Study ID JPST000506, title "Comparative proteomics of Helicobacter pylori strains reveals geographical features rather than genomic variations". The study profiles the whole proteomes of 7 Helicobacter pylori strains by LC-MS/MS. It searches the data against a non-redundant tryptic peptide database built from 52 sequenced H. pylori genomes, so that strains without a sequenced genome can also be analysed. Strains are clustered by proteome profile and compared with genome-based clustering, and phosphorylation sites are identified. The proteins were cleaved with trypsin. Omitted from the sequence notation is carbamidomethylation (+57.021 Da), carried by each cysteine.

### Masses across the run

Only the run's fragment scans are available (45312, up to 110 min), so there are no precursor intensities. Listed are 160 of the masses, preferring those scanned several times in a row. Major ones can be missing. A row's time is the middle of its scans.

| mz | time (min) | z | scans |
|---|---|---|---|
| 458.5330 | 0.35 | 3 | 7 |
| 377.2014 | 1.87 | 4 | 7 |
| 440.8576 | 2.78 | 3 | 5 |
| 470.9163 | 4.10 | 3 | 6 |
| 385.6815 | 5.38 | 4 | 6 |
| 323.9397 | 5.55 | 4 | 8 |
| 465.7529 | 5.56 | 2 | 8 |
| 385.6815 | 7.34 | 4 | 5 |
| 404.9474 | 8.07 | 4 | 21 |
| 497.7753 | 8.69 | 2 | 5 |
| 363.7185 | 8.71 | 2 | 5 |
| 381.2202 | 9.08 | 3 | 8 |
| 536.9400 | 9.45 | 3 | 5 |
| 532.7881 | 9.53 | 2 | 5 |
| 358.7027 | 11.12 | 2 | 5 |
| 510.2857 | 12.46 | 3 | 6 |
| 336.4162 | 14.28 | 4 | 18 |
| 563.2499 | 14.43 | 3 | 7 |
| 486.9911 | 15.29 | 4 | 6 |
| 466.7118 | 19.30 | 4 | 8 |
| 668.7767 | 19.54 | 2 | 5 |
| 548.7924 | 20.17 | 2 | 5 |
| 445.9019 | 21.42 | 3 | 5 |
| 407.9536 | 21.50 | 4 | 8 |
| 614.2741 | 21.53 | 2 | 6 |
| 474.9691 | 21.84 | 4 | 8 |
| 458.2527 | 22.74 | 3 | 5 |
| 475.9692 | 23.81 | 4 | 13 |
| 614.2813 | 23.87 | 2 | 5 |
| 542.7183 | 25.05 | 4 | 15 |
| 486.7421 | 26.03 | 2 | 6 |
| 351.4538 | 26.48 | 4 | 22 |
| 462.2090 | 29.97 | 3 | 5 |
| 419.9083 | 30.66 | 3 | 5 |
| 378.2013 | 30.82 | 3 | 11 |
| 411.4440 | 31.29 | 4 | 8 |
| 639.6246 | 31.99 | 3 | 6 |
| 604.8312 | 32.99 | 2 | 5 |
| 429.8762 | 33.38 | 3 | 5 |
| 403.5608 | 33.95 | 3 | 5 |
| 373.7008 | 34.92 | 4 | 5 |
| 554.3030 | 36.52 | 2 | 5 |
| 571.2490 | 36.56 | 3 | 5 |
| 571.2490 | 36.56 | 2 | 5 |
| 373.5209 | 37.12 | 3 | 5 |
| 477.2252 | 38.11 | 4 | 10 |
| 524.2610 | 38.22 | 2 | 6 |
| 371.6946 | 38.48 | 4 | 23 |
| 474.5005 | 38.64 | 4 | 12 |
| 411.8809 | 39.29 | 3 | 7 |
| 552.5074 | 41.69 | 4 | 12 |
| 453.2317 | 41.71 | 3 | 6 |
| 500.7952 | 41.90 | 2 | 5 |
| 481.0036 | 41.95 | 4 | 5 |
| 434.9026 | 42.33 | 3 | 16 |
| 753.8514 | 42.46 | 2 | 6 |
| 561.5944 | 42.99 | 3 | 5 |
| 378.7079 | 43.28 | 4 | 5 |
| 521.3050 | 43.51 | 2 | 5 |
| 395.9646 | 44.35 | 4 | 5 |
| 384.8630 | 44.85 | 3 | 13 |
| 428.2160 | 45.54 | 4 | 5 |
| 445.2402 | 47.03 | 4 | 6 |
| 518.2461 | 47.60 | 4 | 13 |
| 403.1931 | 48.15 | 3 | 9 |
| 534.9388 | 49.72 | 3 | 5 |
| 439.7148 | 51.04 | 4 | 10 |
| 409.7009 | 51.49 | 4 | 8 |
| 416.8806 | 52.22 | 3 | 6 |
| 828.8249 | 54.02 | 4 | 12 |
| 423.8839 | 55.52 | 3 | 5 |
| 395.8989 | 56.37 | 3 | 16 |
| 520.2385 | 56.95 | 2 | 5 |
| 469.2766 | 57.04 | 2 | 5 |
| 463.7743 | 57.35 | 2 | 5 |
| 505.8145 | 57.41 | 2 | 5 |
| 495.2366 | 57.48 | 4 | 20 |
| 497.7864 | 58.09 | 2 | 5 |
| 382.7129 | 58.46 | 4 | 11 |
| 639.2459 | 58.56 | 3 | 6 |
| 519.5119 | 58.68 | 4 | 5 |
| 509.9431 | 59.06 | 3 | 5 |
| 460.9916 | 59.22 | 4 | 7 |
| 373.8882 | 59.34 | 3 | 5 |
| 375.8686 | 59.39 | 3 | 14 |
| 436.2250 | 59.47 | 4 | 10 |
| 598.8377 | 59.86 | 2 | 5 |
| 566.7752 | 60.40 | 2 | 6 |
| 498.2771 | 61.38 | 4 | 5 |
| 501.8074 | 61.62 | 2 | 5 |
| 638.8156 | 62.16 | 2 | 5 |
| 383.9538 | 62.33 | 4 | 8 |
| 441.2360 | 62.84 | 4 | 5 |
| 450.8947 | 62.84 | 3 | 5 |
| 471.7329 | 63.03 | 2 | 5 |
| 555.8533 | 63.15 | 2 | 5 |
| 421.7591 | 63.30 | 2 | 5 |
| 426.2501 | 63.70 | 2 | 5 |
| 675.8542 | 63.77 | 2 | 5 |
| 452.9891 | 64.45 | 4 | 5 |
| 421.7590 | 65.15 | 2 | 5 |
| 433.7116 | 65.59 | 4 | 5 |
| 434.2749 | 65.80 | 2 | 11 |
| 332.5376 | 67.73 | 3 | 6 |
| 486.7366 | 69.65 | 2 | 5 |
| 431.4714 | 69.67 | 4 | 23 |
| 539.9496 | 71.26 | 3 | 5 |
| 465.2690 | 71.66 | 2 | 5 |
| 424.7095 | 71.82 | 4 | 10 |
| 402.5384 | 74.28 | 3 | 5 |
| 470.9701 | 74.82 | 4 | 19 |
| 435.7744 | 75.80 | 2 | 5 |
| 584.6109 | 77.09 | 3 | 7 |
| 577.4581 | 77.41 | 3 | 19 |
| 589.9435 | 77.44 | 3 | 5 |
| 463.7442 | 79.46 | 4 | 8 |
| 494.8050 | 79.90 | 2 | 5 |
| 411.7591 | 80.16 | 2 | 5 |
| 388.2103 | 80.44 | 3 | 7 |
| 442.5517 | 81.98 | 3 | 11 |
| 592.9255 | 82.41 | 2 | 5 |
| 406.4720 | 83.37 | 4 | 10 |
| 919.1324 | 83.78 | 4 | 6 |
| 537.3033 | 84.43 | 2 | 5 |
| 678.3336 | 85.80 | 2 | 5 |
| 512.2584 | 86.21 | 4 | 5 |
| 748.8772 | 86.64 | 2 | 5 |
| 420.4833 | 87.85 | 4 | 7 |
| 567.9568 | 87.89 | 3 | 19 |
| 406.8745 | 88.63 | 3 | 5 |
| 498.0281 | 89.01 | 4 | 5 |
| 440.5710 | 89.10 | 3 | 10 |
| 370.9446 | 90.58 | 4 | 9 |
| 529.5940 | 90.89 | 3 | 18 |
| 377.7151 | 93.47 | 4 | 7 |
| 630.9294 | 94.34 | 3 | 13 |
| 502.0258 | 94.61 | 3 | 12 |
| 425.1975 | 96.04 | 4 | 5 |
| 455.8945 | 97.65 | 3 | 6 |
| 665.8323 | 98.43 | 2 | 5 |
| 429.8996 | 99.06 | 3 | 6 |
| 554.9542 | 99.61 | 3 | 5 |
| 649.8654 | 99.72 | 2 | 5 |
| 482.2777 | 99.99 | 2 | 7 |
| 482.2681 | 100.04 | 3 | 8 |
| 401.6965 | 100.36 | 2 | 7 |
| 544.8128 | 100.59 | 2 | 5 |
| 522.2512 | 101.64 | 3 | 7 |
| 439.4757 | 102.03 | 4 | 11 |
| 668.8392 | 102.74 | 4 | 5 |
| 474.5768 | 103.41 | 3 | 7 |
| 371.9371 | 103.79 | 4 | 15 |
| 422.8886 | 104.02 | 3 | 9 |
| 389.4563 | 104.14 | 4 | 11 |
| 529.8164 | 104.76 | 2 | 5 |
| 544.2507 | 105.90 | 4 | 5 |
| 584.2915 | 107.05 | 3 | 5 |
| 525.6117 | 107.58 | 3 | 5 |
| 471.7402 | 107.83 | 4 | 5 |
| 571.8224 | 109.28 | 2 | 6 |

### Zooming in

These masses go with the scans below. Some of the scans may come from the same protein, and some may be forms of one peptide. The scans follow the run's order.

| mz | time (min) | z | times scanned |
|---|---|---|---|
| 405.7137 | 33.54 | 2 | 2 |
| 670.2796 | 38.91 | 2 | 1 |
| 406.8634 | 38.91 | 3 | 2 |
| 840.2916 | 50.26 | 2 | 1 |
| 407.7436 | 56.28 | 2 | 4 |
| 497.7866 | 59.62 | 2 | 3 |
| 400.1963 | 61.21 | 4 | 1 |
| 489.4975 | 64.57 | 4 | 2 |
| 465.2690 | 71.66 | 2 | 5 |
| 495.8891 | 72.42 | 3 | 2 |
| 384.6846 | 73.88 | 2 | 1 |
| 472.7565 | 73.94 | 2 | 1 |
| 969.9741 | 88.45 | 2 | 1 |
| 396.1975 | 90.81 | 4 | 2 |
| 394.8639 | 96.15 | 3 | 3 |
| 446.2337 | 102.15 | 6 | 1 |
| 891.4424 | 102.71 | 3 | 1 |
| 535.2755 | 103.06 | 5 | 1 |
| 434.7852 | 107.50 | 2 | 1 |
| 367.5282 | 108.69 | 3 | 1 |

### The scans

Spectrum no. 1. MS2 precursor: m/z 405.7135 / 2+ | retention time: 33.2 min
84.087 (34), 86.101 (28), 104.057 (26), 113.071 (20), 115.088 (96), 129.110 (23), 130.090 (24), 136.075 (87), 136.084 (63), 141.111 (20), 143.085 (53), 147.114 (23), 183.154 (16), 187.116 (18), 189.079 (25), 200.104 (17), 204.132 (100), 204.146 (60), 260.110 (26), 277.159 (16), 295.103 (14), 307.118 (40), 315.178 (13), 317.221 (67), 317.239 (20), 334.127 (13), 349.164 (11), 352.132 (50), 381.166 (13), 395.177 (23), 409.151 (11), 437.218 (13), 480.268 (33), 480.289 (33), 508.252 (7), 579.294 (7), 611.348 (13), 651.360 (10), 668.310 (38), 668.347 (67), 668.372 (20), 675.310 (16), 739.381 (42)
Ranked matches:
* AAGMYLGK, near certain, 99%
Peaks accounted for:
mz,ion
115.088,a2+
136.075,immonium Y
143.085,b2+
147.114,y1+
200.104,b3+
204.132,y2+
317.221,y3+
352.132,GMY internal
480.289,y4+
668.347,y6+
739.381,y7+

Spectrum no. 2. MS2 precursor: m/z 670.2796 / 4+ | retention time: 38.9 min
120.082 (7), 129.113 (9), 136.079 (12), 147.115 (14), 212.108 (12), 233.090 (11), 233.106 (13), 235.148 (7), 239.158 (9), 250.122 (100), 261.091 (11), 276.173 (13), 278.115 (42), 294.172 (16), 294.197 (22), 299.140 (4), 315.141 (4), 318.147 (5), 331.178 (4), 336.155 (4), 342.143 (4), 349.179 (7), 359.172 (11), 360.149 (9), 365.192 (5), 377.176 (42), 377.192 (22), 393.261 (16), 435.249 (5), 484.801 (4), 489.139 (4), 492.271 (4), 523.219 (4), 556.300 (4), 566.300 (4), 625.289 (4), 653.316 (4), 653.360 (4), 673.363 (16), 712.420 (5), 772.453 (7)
Ranked matches: unidentified

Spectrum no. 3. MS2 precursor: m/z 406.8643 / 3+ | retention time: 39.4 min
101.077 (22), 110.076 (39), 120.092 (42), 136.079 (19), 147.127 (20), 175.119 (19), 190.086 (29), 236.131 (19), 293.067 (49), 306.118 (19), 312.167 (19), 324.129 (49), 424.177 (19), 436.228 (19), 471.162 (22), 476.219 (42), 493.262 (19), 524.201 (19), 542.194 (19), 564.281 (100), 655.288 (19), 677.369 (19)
Ranked matches:
* HADM[Oxidation]AIAFGNR, near certain, 99%
Peaks accounted for:
mz,ion
175.119,y1+
306.118,b3-H2O+
324.129,b3+
471.162,b4+
476.219,y4-NH3+
493.262,y4+
524.201,b5-H2O+
542.194,b5+
564.281,y5+
655.288,b6+
677.369,y6+

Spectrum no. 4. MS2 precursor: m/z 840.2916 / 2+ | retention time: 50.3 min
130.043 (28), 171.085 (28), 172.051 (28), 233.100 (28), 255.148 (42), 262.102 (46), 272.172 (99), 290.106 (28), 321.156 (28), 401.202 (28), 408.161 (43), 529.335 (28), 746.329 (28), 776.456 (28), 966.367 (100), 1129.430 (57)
Ranked matches:
* CTECYGYDDDEPR, very likely, 90%
Peaks accounted for:
mz,ion
255.148,y2-NH3+
272.172,y2+
966.367,y8+
1129.430,y9+

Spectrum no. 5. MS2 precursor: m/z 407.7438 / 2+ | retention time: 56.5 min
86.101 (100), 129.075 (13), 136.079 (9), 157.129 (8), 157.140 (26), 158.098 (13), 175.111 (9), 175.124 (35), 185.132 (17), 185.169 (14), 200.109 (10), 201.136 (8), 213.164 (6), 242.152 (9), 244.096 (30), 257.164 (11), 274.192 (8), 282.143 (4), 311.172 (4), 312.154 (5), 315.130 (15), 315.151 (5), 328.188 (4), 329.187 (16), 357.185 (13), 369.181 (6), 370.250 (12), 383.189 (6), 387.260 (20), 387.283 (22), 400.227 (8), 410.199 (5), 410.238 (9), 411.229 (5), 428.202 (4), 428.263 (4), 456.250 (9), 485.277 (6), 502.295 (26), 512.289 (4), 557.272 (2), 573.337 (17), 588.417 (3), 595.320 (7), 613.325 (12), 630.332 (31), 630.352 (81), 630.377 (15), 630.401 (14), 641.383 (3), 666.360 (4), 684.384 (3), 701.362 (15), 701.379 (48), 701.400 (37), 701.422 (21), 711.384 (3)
Ranked matches:
* LAGADLVR, near certain, 99%
Peaks accounted for:
mz,ion
185.132,b2+
242.152,b3+
244.096,GAD internal
257.164,y2-NH3+
274.192,y2+
315.130,AGAD internal
328.188,DLV internal
370.250,y3-NH3+
410.199,b5-H2O+
485.277,y4-NH3+
502.295,y4+
573.337,y5+
613.325,y6-NH3+
630.352,y6+
684.384,y7-NH3+
701.400,y7+

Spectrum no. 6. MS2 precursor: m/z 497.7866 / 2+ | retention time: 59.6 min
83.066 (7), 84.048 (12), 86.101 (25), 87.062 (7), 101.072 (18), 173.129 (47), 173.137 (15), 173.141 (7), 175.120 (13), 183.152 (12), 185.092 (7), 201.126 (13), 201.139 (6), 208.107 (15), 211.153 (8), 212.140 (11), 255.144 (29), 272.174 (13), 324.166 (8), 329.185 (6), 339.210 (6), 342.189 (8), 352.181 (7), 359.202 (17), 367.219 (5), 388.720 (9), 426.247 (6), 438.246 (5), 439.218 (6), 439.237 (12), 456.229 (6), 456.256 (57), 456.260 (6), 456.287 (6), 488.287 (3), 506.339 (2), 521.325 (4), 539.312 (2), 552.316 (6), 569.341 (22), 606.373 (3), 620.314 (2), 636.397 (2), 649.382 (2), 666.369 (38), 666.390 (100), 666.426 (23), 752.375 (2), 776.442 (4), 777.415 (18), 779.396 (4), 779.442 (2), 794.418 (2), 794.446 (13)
Ranked matches:
* SIQPLPSPR, near certain, 99%
Peaks accounted for:
mz,ion
101.072,immonium Q
173.129,a2+
175.120,y1+
185.092,PS internal
201.126,b2+
255.144,y2-NH3+
272.174,y2+
329.185,b3+
359.202,y3+
388.720,y7-H2O++
438.246,y4-H2O+
439.237,y4-NH3+
456.256,y4+
539.312,b5+
552.316,y5-NH3+
569.341,y5+
666.390,y6+
776.442,y7-H2O+
777.415,y7-NH3+
794.446,y7+

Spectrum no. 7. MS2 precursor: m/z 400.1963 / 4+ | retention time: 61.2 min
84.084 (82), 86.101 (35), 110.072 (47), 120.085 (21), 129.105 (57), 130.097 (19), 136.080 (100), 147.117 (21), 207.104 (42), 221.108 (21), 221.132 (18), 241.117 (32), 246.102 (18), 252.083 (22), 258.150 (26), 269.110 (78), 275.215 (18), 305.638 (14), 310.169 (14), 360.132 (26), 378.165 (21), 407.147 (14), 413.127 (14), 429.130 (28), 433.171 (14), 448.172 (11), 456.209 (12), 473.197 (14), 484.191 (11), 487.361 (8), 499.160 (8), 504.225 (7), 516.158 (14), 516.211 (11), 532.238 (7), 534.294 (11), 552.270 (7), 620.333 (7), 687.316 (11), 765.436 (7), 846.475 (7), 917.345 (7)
Ranked matches:
* MHCSVM[Oxidation]AYDVIKK, very likely, 90%
Peaks accounted for:
mz,ion
110.072,immonium H
269.110,b2+
429.130,b3+
487.361,y4+
765.436,y6+

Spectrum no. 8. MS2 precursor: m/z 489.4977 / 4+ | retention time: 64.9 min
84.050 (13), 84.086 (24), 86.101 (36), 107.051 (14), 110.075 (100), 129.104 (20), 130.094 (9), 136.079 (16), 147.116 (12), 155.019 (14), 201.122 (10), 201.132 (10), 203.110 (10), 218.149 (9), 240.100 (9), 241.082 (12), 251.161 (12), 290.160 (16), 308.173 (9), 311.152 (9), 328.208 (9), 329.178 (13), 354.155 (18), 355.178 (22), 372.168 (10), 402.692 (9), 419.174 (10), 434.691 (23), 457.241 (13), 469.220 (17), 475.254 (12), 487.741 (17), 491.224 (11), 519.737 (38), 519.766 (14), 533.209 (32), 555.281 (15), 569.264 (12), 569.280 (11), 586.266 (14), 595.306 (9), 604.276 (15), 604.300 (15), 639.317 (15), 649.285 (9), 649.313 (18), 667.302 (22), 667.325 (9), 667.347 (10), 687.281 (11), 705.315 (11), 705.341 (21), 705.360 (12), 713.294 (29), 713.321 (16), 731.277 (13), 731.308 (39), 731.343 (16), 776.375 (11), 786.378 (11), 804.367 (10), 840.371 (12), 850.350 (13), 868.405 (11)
Ranked matches:
* RM[Oxidation]DNPTHLGVITEEQAK, near certain, 99%
Peaks accounted for:
mz,ion
129.104,y1-H2O+
201.122,y2-NH3+
218.149,y2+
308.173,HLG internal
329.178,y3-NH3+
419.174,b3+
434.691,b7++
457.241,y4-H2O+
475.254,y4+
491.224,b8++
519.737,b9++
533.209,b4+
569.280,b10++
604.300,y5+
667.347,b12-H2O++
705.341,y6+
713.294,b6-H2O+
731.308,b6+
850.350,b7-H2O+

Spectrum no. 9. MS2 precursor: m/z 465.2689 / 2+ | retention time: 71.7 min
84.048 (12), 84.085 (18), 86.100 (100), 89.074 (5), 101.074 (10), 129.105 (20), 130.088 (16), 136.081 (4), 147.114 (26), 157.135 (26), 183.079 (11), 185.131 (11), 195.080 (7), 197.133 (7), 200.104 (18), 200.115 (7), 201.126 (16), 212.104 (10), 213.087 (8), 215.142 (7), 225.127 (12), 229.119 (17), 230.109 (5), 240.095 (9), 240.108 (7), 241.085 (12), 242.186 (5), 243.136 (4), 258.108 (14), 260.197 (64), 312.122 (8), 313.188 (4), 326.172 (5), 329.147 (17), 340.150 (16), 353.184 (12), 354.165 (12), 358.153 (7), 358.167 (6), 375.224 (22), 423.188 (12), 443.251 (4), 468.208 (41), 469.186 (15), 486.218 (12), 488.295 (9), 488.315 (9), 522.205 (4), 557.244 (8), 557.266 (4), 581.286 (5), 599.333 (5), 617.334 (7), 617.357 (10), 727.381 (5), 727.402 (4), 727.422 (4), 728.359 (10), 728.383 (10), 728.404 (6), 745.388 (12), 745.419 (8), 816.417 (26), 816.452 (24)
Ranked matches:
* LAQELDIK, likely, 75%
* LAQELDLK, long shot, 20%
The sequence fits with Ile and with Leu.
Peaks accounted for, taking the likeliest candidate:
mz,ion
86.100,immonium L/I
130.088,y1-NH3+
147.114,y1+
157.135,a2+
185.131,b2+
242.186,y2-H2O+
260.197,y2+
313.188,b3+
329.147,AQE internal
340.150,ELD-H2O internal
358.167,ELD internal
375.224,y3+
488.315,y4+
599.333,y5-H2O+
617.357,y5+
727.402,y6-H2O+
728.383,y6-NH3+
745.419,y6+
816.452,y7+

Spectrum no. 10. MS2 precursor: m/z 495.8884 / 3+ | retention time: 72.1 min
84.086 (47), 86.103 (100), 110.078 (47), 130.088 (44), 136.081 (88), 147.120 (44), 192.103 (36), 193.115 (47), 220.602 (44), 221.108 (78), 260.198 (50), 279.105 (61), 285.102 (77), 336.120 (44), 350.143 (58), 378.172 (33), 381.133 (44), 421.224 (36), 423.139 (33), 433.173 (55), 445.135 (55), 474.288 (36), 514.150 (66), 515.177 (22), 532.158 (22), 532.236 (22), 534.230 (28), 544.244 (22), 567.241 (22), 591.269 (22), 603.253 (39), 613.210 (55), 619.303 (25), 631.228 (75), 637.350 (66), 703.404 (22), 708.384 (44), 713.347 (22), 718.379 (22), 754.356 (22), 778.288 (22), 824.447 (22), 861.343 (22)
Ranked matches:
* M[Oxidation]HCSVM[Oxidation]AYDVIK, near certain, 99%
Peaks accounted for:
mz,ion
130.088,y1-NH3+
260.198,y2+
285.102,b2+
381.133,b3-CH4SO+
445.135,b3+
474.288,y4+
514.150,b4-H2O+
532.158,b4+
613.210,b5-H2O+
631.228,b5+
637.350,y5+
708.384,y6+

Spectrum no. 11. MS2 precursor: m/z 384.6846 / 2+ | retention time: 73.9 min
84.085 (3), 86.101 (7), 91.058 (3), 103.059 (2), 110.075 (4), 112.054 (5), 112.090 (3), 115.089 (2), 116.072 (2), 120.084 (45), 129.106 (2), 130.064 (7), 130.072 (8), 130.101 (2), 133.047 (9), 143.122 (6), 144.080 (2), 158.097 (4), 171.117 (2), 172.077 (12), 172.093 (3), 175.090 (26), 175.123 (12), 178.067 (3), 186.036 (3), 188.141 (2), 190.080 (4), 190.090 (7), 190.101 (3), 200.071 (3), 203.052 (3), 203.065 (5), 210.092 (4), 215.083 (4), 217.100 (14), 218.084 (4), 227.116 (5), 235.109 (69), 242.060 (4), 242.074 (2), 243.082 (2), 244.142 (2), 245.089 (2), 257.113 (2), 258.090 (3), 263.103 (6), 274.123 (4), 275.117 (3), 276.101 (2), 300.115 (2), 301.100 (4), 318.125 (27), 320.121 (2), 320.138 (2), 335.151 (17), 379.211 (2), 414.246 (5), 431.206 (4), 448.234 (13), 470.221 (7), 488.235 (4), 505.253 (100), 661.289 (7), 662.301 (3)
Ranked matches: unknown

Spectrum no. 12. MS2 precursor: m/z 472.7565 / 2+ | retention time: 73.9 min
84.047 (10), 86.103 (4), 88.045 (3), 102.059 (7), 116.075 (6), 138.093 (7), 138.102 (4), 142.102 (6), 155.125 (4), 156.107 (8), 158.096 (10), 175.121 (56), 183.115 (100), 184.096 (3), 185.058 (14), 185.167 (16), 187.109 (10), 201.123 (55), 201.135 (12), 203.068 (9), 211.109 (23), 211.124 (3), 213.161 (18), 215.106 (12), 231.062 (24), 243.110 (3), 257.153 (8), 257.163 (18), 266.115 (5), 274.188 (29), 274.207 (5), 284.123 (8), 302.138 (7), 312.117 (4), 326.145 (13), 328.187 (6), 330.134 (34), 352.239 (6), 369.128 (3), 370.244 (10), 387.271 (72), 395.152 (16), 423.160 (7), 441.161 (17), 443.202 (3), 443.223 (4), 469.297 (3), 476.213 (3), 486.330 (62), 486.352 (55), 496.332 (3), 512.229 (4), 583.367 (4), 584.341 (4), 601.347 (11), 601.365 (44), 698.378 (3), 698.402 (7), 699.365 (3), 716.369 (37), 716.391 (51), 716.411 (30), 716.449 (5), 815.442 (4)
Ranked matches:
* EVDDVLVR, near certain, 99%
Peaks accounted for:
mz,ion
158.096,y1-NH3+
175.121,y1+
201.123,a2+
203.068,DD-CO internal
211.109,b2-H2O+
213.161,VL internal
231.062,DD internal
257.163,y2-NH3+
274.188,y2+
328.187,DVL internal
370.244,y3-NH3+
387.271,y3+
441.161,b4-H2O+
486.330,y4+
583.367,y5-H2O+
584.341,y5-NH3+
601.365,y5+
698.378,y6-H2O+
699.365,y6-NH3+
716.391,y6+

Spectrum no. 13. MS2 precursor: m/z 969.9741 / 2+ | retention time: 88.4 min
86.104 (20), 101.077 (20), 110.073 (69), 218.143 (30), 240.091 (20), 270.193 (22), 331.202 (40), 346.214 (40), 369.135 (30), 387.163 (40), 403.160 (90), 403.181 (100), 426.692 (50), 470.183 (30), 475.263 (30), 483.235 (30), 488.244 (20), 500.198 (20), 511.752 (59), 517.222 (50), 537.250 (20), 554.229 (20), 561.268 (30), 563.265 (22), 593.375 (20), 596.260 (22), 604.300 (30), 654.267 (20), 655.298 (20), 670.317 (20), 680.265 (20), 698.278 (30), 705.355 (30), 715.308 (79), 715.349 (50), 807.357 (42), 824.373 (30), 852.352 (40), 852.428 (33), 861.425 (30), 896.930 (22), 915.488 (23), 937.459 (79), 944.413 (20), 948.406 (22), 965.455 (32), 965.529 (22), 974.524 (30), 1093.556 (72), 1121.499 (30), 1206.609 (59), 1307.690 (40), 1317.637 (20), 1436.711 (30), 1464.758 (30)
Compared with scan 8, the neutral mass is about 16.03 Da lighter. Recurring here: scan 8's y4+, y5+ and y6+.
Ranked matches:
* RMDNPTHLGVITEEQAK, near certain, 99%
Peaks accounted for:
mz,ion
110.073,immonium H
346.214,y3+
403.181,b3+
475.263,y4+
483.235,b8++
500.198,b4-NH3+
511.752,b9++
517.222,b4+
596.260,b5-H2O+
604.300,y5+
705.355,y6+
715.308,b6+
852.428,b15-H2O++
861.425,b15++
896.930,b16++
965.455,b8+
974.524,y9+
1307.690,y12-H2O+
1464.758,b13+

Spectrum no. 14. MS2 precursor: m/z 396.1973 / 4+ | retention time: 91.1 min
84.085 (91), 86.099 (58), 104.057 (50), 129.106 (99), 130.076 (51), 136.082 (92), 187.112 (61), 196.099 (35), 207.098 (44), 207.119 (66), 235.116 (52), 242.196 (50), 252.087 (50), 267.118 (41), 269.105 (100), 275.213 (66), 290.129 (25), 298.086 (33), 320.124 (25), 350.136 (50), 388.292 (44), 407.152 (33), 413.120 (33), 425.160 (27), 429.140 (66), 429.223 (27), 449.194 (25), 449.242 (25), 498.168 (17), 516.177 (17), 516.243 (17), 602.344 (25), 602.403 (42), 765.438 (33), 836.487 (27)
Against scan 7, the neutral mass is about 16.00 Da lighter. The peaks in common include scan 7's b2+, b3+ and y6+.
Ranked matches:
* MHCSVMAYDVIKK, near certain, 99%
Peaks accounted for:
mz,ion
86.099,immonium L/I
269.105,b2+
350.136,AYD internal
388.292,y3+
429.140,b3+
498.168,b4-H2O+
516.177,b4+
765.438,y6+
836.487,y7+

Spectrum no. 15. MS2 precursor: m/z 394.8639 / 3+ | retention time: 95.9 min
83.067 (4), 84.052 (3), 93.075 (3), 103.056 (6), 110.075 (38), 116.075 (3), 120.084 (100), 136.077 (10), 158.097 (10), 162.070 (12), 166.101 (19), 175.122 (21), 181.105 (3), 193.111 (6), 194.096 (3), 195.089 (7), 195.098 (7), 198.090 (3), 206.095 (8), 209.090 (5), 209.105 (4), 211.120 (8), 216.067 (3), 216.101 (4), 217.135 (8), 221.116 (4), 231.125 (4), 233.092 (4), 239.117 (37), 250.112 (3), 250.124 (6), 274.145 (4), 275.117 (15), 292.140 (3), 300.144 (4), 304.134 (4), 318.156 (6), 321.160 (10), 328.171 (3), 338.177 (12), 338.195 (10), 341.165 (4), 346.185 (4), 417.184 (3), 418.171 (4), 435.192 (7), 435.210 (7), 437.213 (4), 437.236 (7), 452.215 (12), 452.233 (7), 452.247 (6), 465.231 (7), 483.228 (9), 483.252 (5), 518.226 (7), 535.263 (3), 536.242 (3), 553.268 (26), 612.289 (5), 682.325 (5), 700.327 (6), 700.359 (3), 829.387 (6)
Ranked matches:
* HTPFFTNYR, very likely, 85%
Peaks accounted for:
mz,ion
136.077,immonium Y
211.120,a2+
239.117,b2+
318.156,b3-H2O+
321.160,y2-NH3+
338.177,y2+
435.192,y3-NH3+
452.233,y3+
465.231,b4-H2O+
483.228,b4+
535.263,y4-H2O+
536.242,y4-NH3+
553.268,y4+
612.289,b5-H2O+
682.325,y5-H2O+
700.327,y5+
829.387,y6-H2O+

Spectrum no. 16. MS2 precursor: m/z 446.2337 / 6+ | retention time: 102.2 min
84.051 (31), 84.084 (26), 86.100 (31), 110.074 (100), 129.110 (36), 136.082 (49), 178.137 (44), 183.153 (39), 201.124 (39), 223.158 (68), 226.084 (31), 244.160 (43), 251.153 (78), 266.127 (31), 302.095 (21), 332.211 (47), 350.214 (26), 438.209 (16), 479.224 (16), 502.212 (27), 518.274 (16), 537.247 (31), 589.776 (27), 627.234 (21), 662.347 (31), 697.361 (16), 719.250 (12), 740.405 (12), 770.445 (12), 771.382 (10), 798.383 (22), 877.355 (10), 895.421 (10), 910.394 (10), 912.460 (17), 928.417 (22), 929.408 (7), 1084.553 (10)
Ranked matches:
* HLVEYGVHQDVTPIATNTDGQHLK, very likely, 90%
Peaks accounted for:
mz,ion
110.074,immonium H
223.158,a2+
251.153,b2+
332.211,b3-H2O+
350.214,b3+
589.776,b10++
697.361,y6+
895.421,y8-NH3+
912.460,y8+
1084.553,y10+

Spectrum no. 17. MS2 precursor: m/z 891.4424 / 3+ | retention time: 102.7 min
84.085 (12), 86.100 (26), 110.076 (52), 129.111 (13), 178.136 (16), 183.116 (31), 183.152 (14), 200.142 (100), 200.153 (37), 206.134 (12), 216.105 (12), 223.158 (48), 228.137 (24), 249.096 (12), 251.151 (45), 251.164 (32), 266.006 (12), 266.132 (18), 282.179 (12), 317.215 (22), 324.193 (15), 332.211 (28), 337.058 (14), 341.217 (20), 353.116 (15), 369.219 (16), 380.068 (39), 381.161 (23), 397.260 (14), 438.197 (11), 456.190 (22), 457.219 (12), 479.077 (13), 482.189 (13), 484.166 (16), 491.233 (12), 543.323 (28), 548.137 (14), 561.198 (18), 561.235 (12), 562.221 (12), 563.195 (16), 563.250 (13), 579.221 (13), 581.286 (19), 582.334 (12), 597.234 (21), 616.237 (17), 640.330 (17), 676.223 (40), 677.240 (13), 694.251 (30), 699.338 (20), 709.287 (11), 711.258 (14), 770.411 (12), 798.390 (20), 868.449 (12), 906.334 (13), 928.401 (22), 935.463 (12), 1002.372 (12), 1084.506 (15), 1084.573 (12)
Ranked matches:
* HLVEYGVHQDVTPIATNTDGQHLK, toss-up, 60%
Peaks accounted for:
mz,ion
223.158,a2+
251.151,b2+
332.211,b3-H2O+
397.260,y3+
582.334,y5+
699.338,b6+
935.463,b8+

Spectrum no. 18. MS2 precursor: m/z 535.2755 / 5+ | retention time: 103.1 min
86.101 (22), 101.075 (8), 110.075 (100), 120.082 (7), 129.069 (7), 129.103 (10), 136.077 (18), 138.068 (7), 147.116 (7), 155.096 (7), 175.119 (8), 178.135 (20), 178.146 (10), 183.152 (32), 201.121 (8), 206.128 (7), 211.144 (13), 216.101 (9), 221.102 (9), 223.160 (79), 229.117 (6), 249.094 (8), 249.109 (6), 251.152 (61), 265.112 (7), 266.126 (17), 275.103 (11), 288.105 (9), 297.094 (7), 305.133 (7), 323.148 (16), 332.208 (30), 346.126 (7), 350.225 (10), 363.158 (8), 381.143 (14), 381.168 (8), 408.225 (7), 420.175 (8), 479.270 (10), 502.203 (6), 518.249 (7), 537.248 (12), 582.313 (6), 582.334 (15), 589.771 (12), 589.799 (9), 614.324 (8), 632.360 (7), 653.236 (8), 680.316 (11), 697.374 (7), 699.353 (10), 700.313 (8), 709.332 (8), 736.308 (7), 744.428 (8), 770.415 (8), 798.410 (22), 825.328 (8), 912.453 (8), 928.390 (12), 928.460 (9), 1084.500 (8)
Same neutral mass as scan 16, at another charge. Shared peaks include that scan's b2+, b10++, y6+ and y8+.
Ranked matches:
* HLVEYGVHQDVTPIATNTDGQHLK, very likely, 90%
Peaks accounted for:
mz,ion
110.075,immonium H
129.103,y1-H2O+
136.077,immonium Y
147.116,y1+
223.160,a2+
251.152,b2+
323.148,GQH internal
332.208,b3-H2O+
350.225,b3+
479.270,b4+
582.334,y5+
589.771,b10++
697.374,y6+
699.353,b6+
798.410,b7+
912.453,y8+

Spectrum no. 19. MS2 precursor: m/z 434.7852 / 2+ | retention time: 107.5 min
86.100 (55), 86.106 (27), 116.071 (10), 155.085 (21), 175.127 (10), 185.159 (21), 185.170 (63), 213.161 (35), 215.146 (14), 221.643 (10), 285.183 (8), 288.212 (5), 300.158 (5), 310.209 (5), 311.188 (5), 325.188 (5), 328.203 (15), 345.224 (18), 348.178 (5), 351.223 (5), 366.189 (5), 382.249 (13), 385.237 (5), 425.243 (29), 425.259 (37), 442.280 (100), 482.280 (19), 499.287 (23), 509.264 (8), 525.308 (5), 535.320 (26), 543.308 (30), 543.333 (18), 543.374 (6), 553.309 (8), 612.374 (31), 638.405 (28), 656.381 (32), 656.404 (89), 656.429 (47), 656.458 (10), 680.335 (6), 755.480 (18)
Ranked matches:
* LVITPGLR, long shot, 35%
* LVITPGIR, long shot, 30%
* LVLTPGLR, long shot, 30%
The sequence fits with Ile and with Leu.
Peaks accounted for, taking the likeliest candidate:
mz,ion
213.161,b2+
221.643,y4++
328.203,y3-NH3+
345.224,y3+
442.280,y4+
525.308,y5-H2O+
543.333,y5+
638.405,y6-H2O+
656.404,y6+
755.480,y7+

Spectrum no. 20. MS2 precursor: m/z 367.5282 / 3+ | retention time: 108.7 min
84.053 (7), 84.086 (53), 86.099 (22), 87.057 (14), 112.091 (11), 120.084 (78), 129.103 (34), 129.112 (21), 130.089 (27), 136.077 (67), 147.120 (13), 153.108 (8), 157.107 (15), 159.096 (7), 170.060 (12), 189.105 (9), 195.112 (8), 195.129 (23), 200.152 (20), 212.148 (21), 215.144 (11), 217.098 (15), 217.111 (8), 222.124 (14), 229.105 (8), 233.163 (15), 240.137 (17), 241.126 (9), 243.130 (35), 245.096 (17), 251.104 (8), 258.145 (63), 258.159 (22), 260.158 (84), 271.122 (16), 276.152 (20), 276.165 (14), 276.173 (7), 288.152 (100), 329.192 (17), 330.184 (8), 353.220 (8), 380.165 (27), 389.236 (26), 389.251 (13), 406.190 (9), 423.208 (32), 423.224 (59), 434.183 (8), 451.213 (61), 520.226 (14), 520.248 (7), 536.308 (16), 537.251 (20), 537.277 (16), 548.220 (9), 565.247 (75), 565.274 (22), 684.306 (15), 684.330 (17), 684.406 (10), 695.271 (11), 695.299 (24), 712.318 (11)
Ranked matches:
* RMYNFLEK, near certain, 98%
Peaks accounted for:
mz,ion
129.112,a1+
136.077,immonium Y
243.130,LE internal
258.145,y2-H2O+
260.158,a2+
271.122,b2-NH3+
276.152,y2+
288.152,b2+
389.236,y3+
423.224,a3+
434.183,b3-NH3+
451.213,b3+
536.308,y4+
548.220,b4-NH3+
565.247,b4+
695.299,b5-NH3+
712.318,b5+

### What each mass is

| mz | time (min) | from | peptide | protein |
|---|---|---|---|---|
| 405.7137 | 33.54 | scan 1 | AAGMYLGK | Nitrogen fixation protein NifU (A0A1A9H9P8) |
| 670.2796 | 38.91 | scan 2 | unassigned | - |
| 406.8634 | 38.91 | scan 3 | HADM[Oxidation]AIAFGNR | ispG |
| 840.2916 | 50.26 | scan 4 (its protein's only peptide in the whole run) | CTECYGYDDDEPR | fdx (rests on one peptide) |
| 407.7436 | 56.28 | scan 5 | LAGADLVR | ispG |
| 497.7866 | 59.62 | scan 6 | SIQPLPSPR | Lipoprotein (A0A2A6Z654) |
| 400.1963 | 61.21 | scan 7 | MHCSVM[Oxidation]AYDVIKK | Nitrogen fixation protein NifU (A0A1A9H9P8) |
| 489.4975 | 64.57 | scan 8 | RM[Oxidation]DNPTHLGVITEEQAK | Nitrogen fixation protein NifU (A0A1A9H9P8) |
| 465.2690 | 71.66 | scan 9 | LAQELDIK (I or L uncertain) | rplE |
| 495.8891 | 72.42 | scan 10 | M[Oxidation]HCSVM[Oxidation]AYDVIK | Nitrogen fixation protein NifU (A0A1A9H9P8) |
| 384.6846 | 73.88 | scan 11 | unassigned | - |
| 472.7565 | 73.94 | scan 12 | EVDDVLVR | ftsZ |
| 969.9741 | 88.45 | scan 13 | RMDNPTHLGVITEEQAK | Nitrogen fixation protein NifU (A0A1A9H9P8) |
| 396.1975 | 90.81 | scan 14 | MHCSVMAYDVIKK | Nitrogen fixation protein NifU (A0A1A9H9P8) |
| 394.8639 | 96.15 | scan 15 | HTPFFTNYR | tuf |
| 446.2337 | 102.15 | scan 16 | HLVEYGVHQDVTPIATNTDGQHLK | ftsZ |
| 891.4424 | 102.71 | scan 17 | HLVEYGVHQDVTPIATNTDGQHLK (uncertain) | ftsZ, if the peptide is right |
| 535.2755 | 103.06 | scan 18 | HLVEYGVHQDVTPIATNTDGQHLK | ftsZ |
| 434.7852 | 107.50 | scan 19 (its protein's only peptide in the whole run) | LVITPGLR (I or L uncertain) | Ligand-gated channel (A0A438XZG7) (rests on one peptide) |
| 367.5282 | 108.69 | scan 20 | RMYNFLEK | rplE |

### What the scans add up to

- Scans 1, 7, 8, 10, 13 and 14: 4 peptides of Nitrogen fixation protein NifU (AA973_01090, A0A1A9H9P8). These scans cover residues 22-38 and 129-149 of its 326 residues.
- Scans 3 and 5: 2 peptides of 4-hydroxy-3-methylbut-2-en-1-yl diphosphate synthase (flavodoxin) (ispG, Q9ZLL0). These scans cover residues 49-56 and 309-319 of its 359 residues.
- Scans 9 and 20: 2 peptides of Large ribosomal subunit protein uL5 (rplE, P56033). These scans cover residues 16-23 and 95-102 of its 181 residues.
- Scans 12, 16 and 18: 2 peptides of Cell division protein FtsZ (ftsZ, A0A377RUK0). These scans cover residues 47-70 and 204-211 of its 387 residues. Scan 17 may belong here too.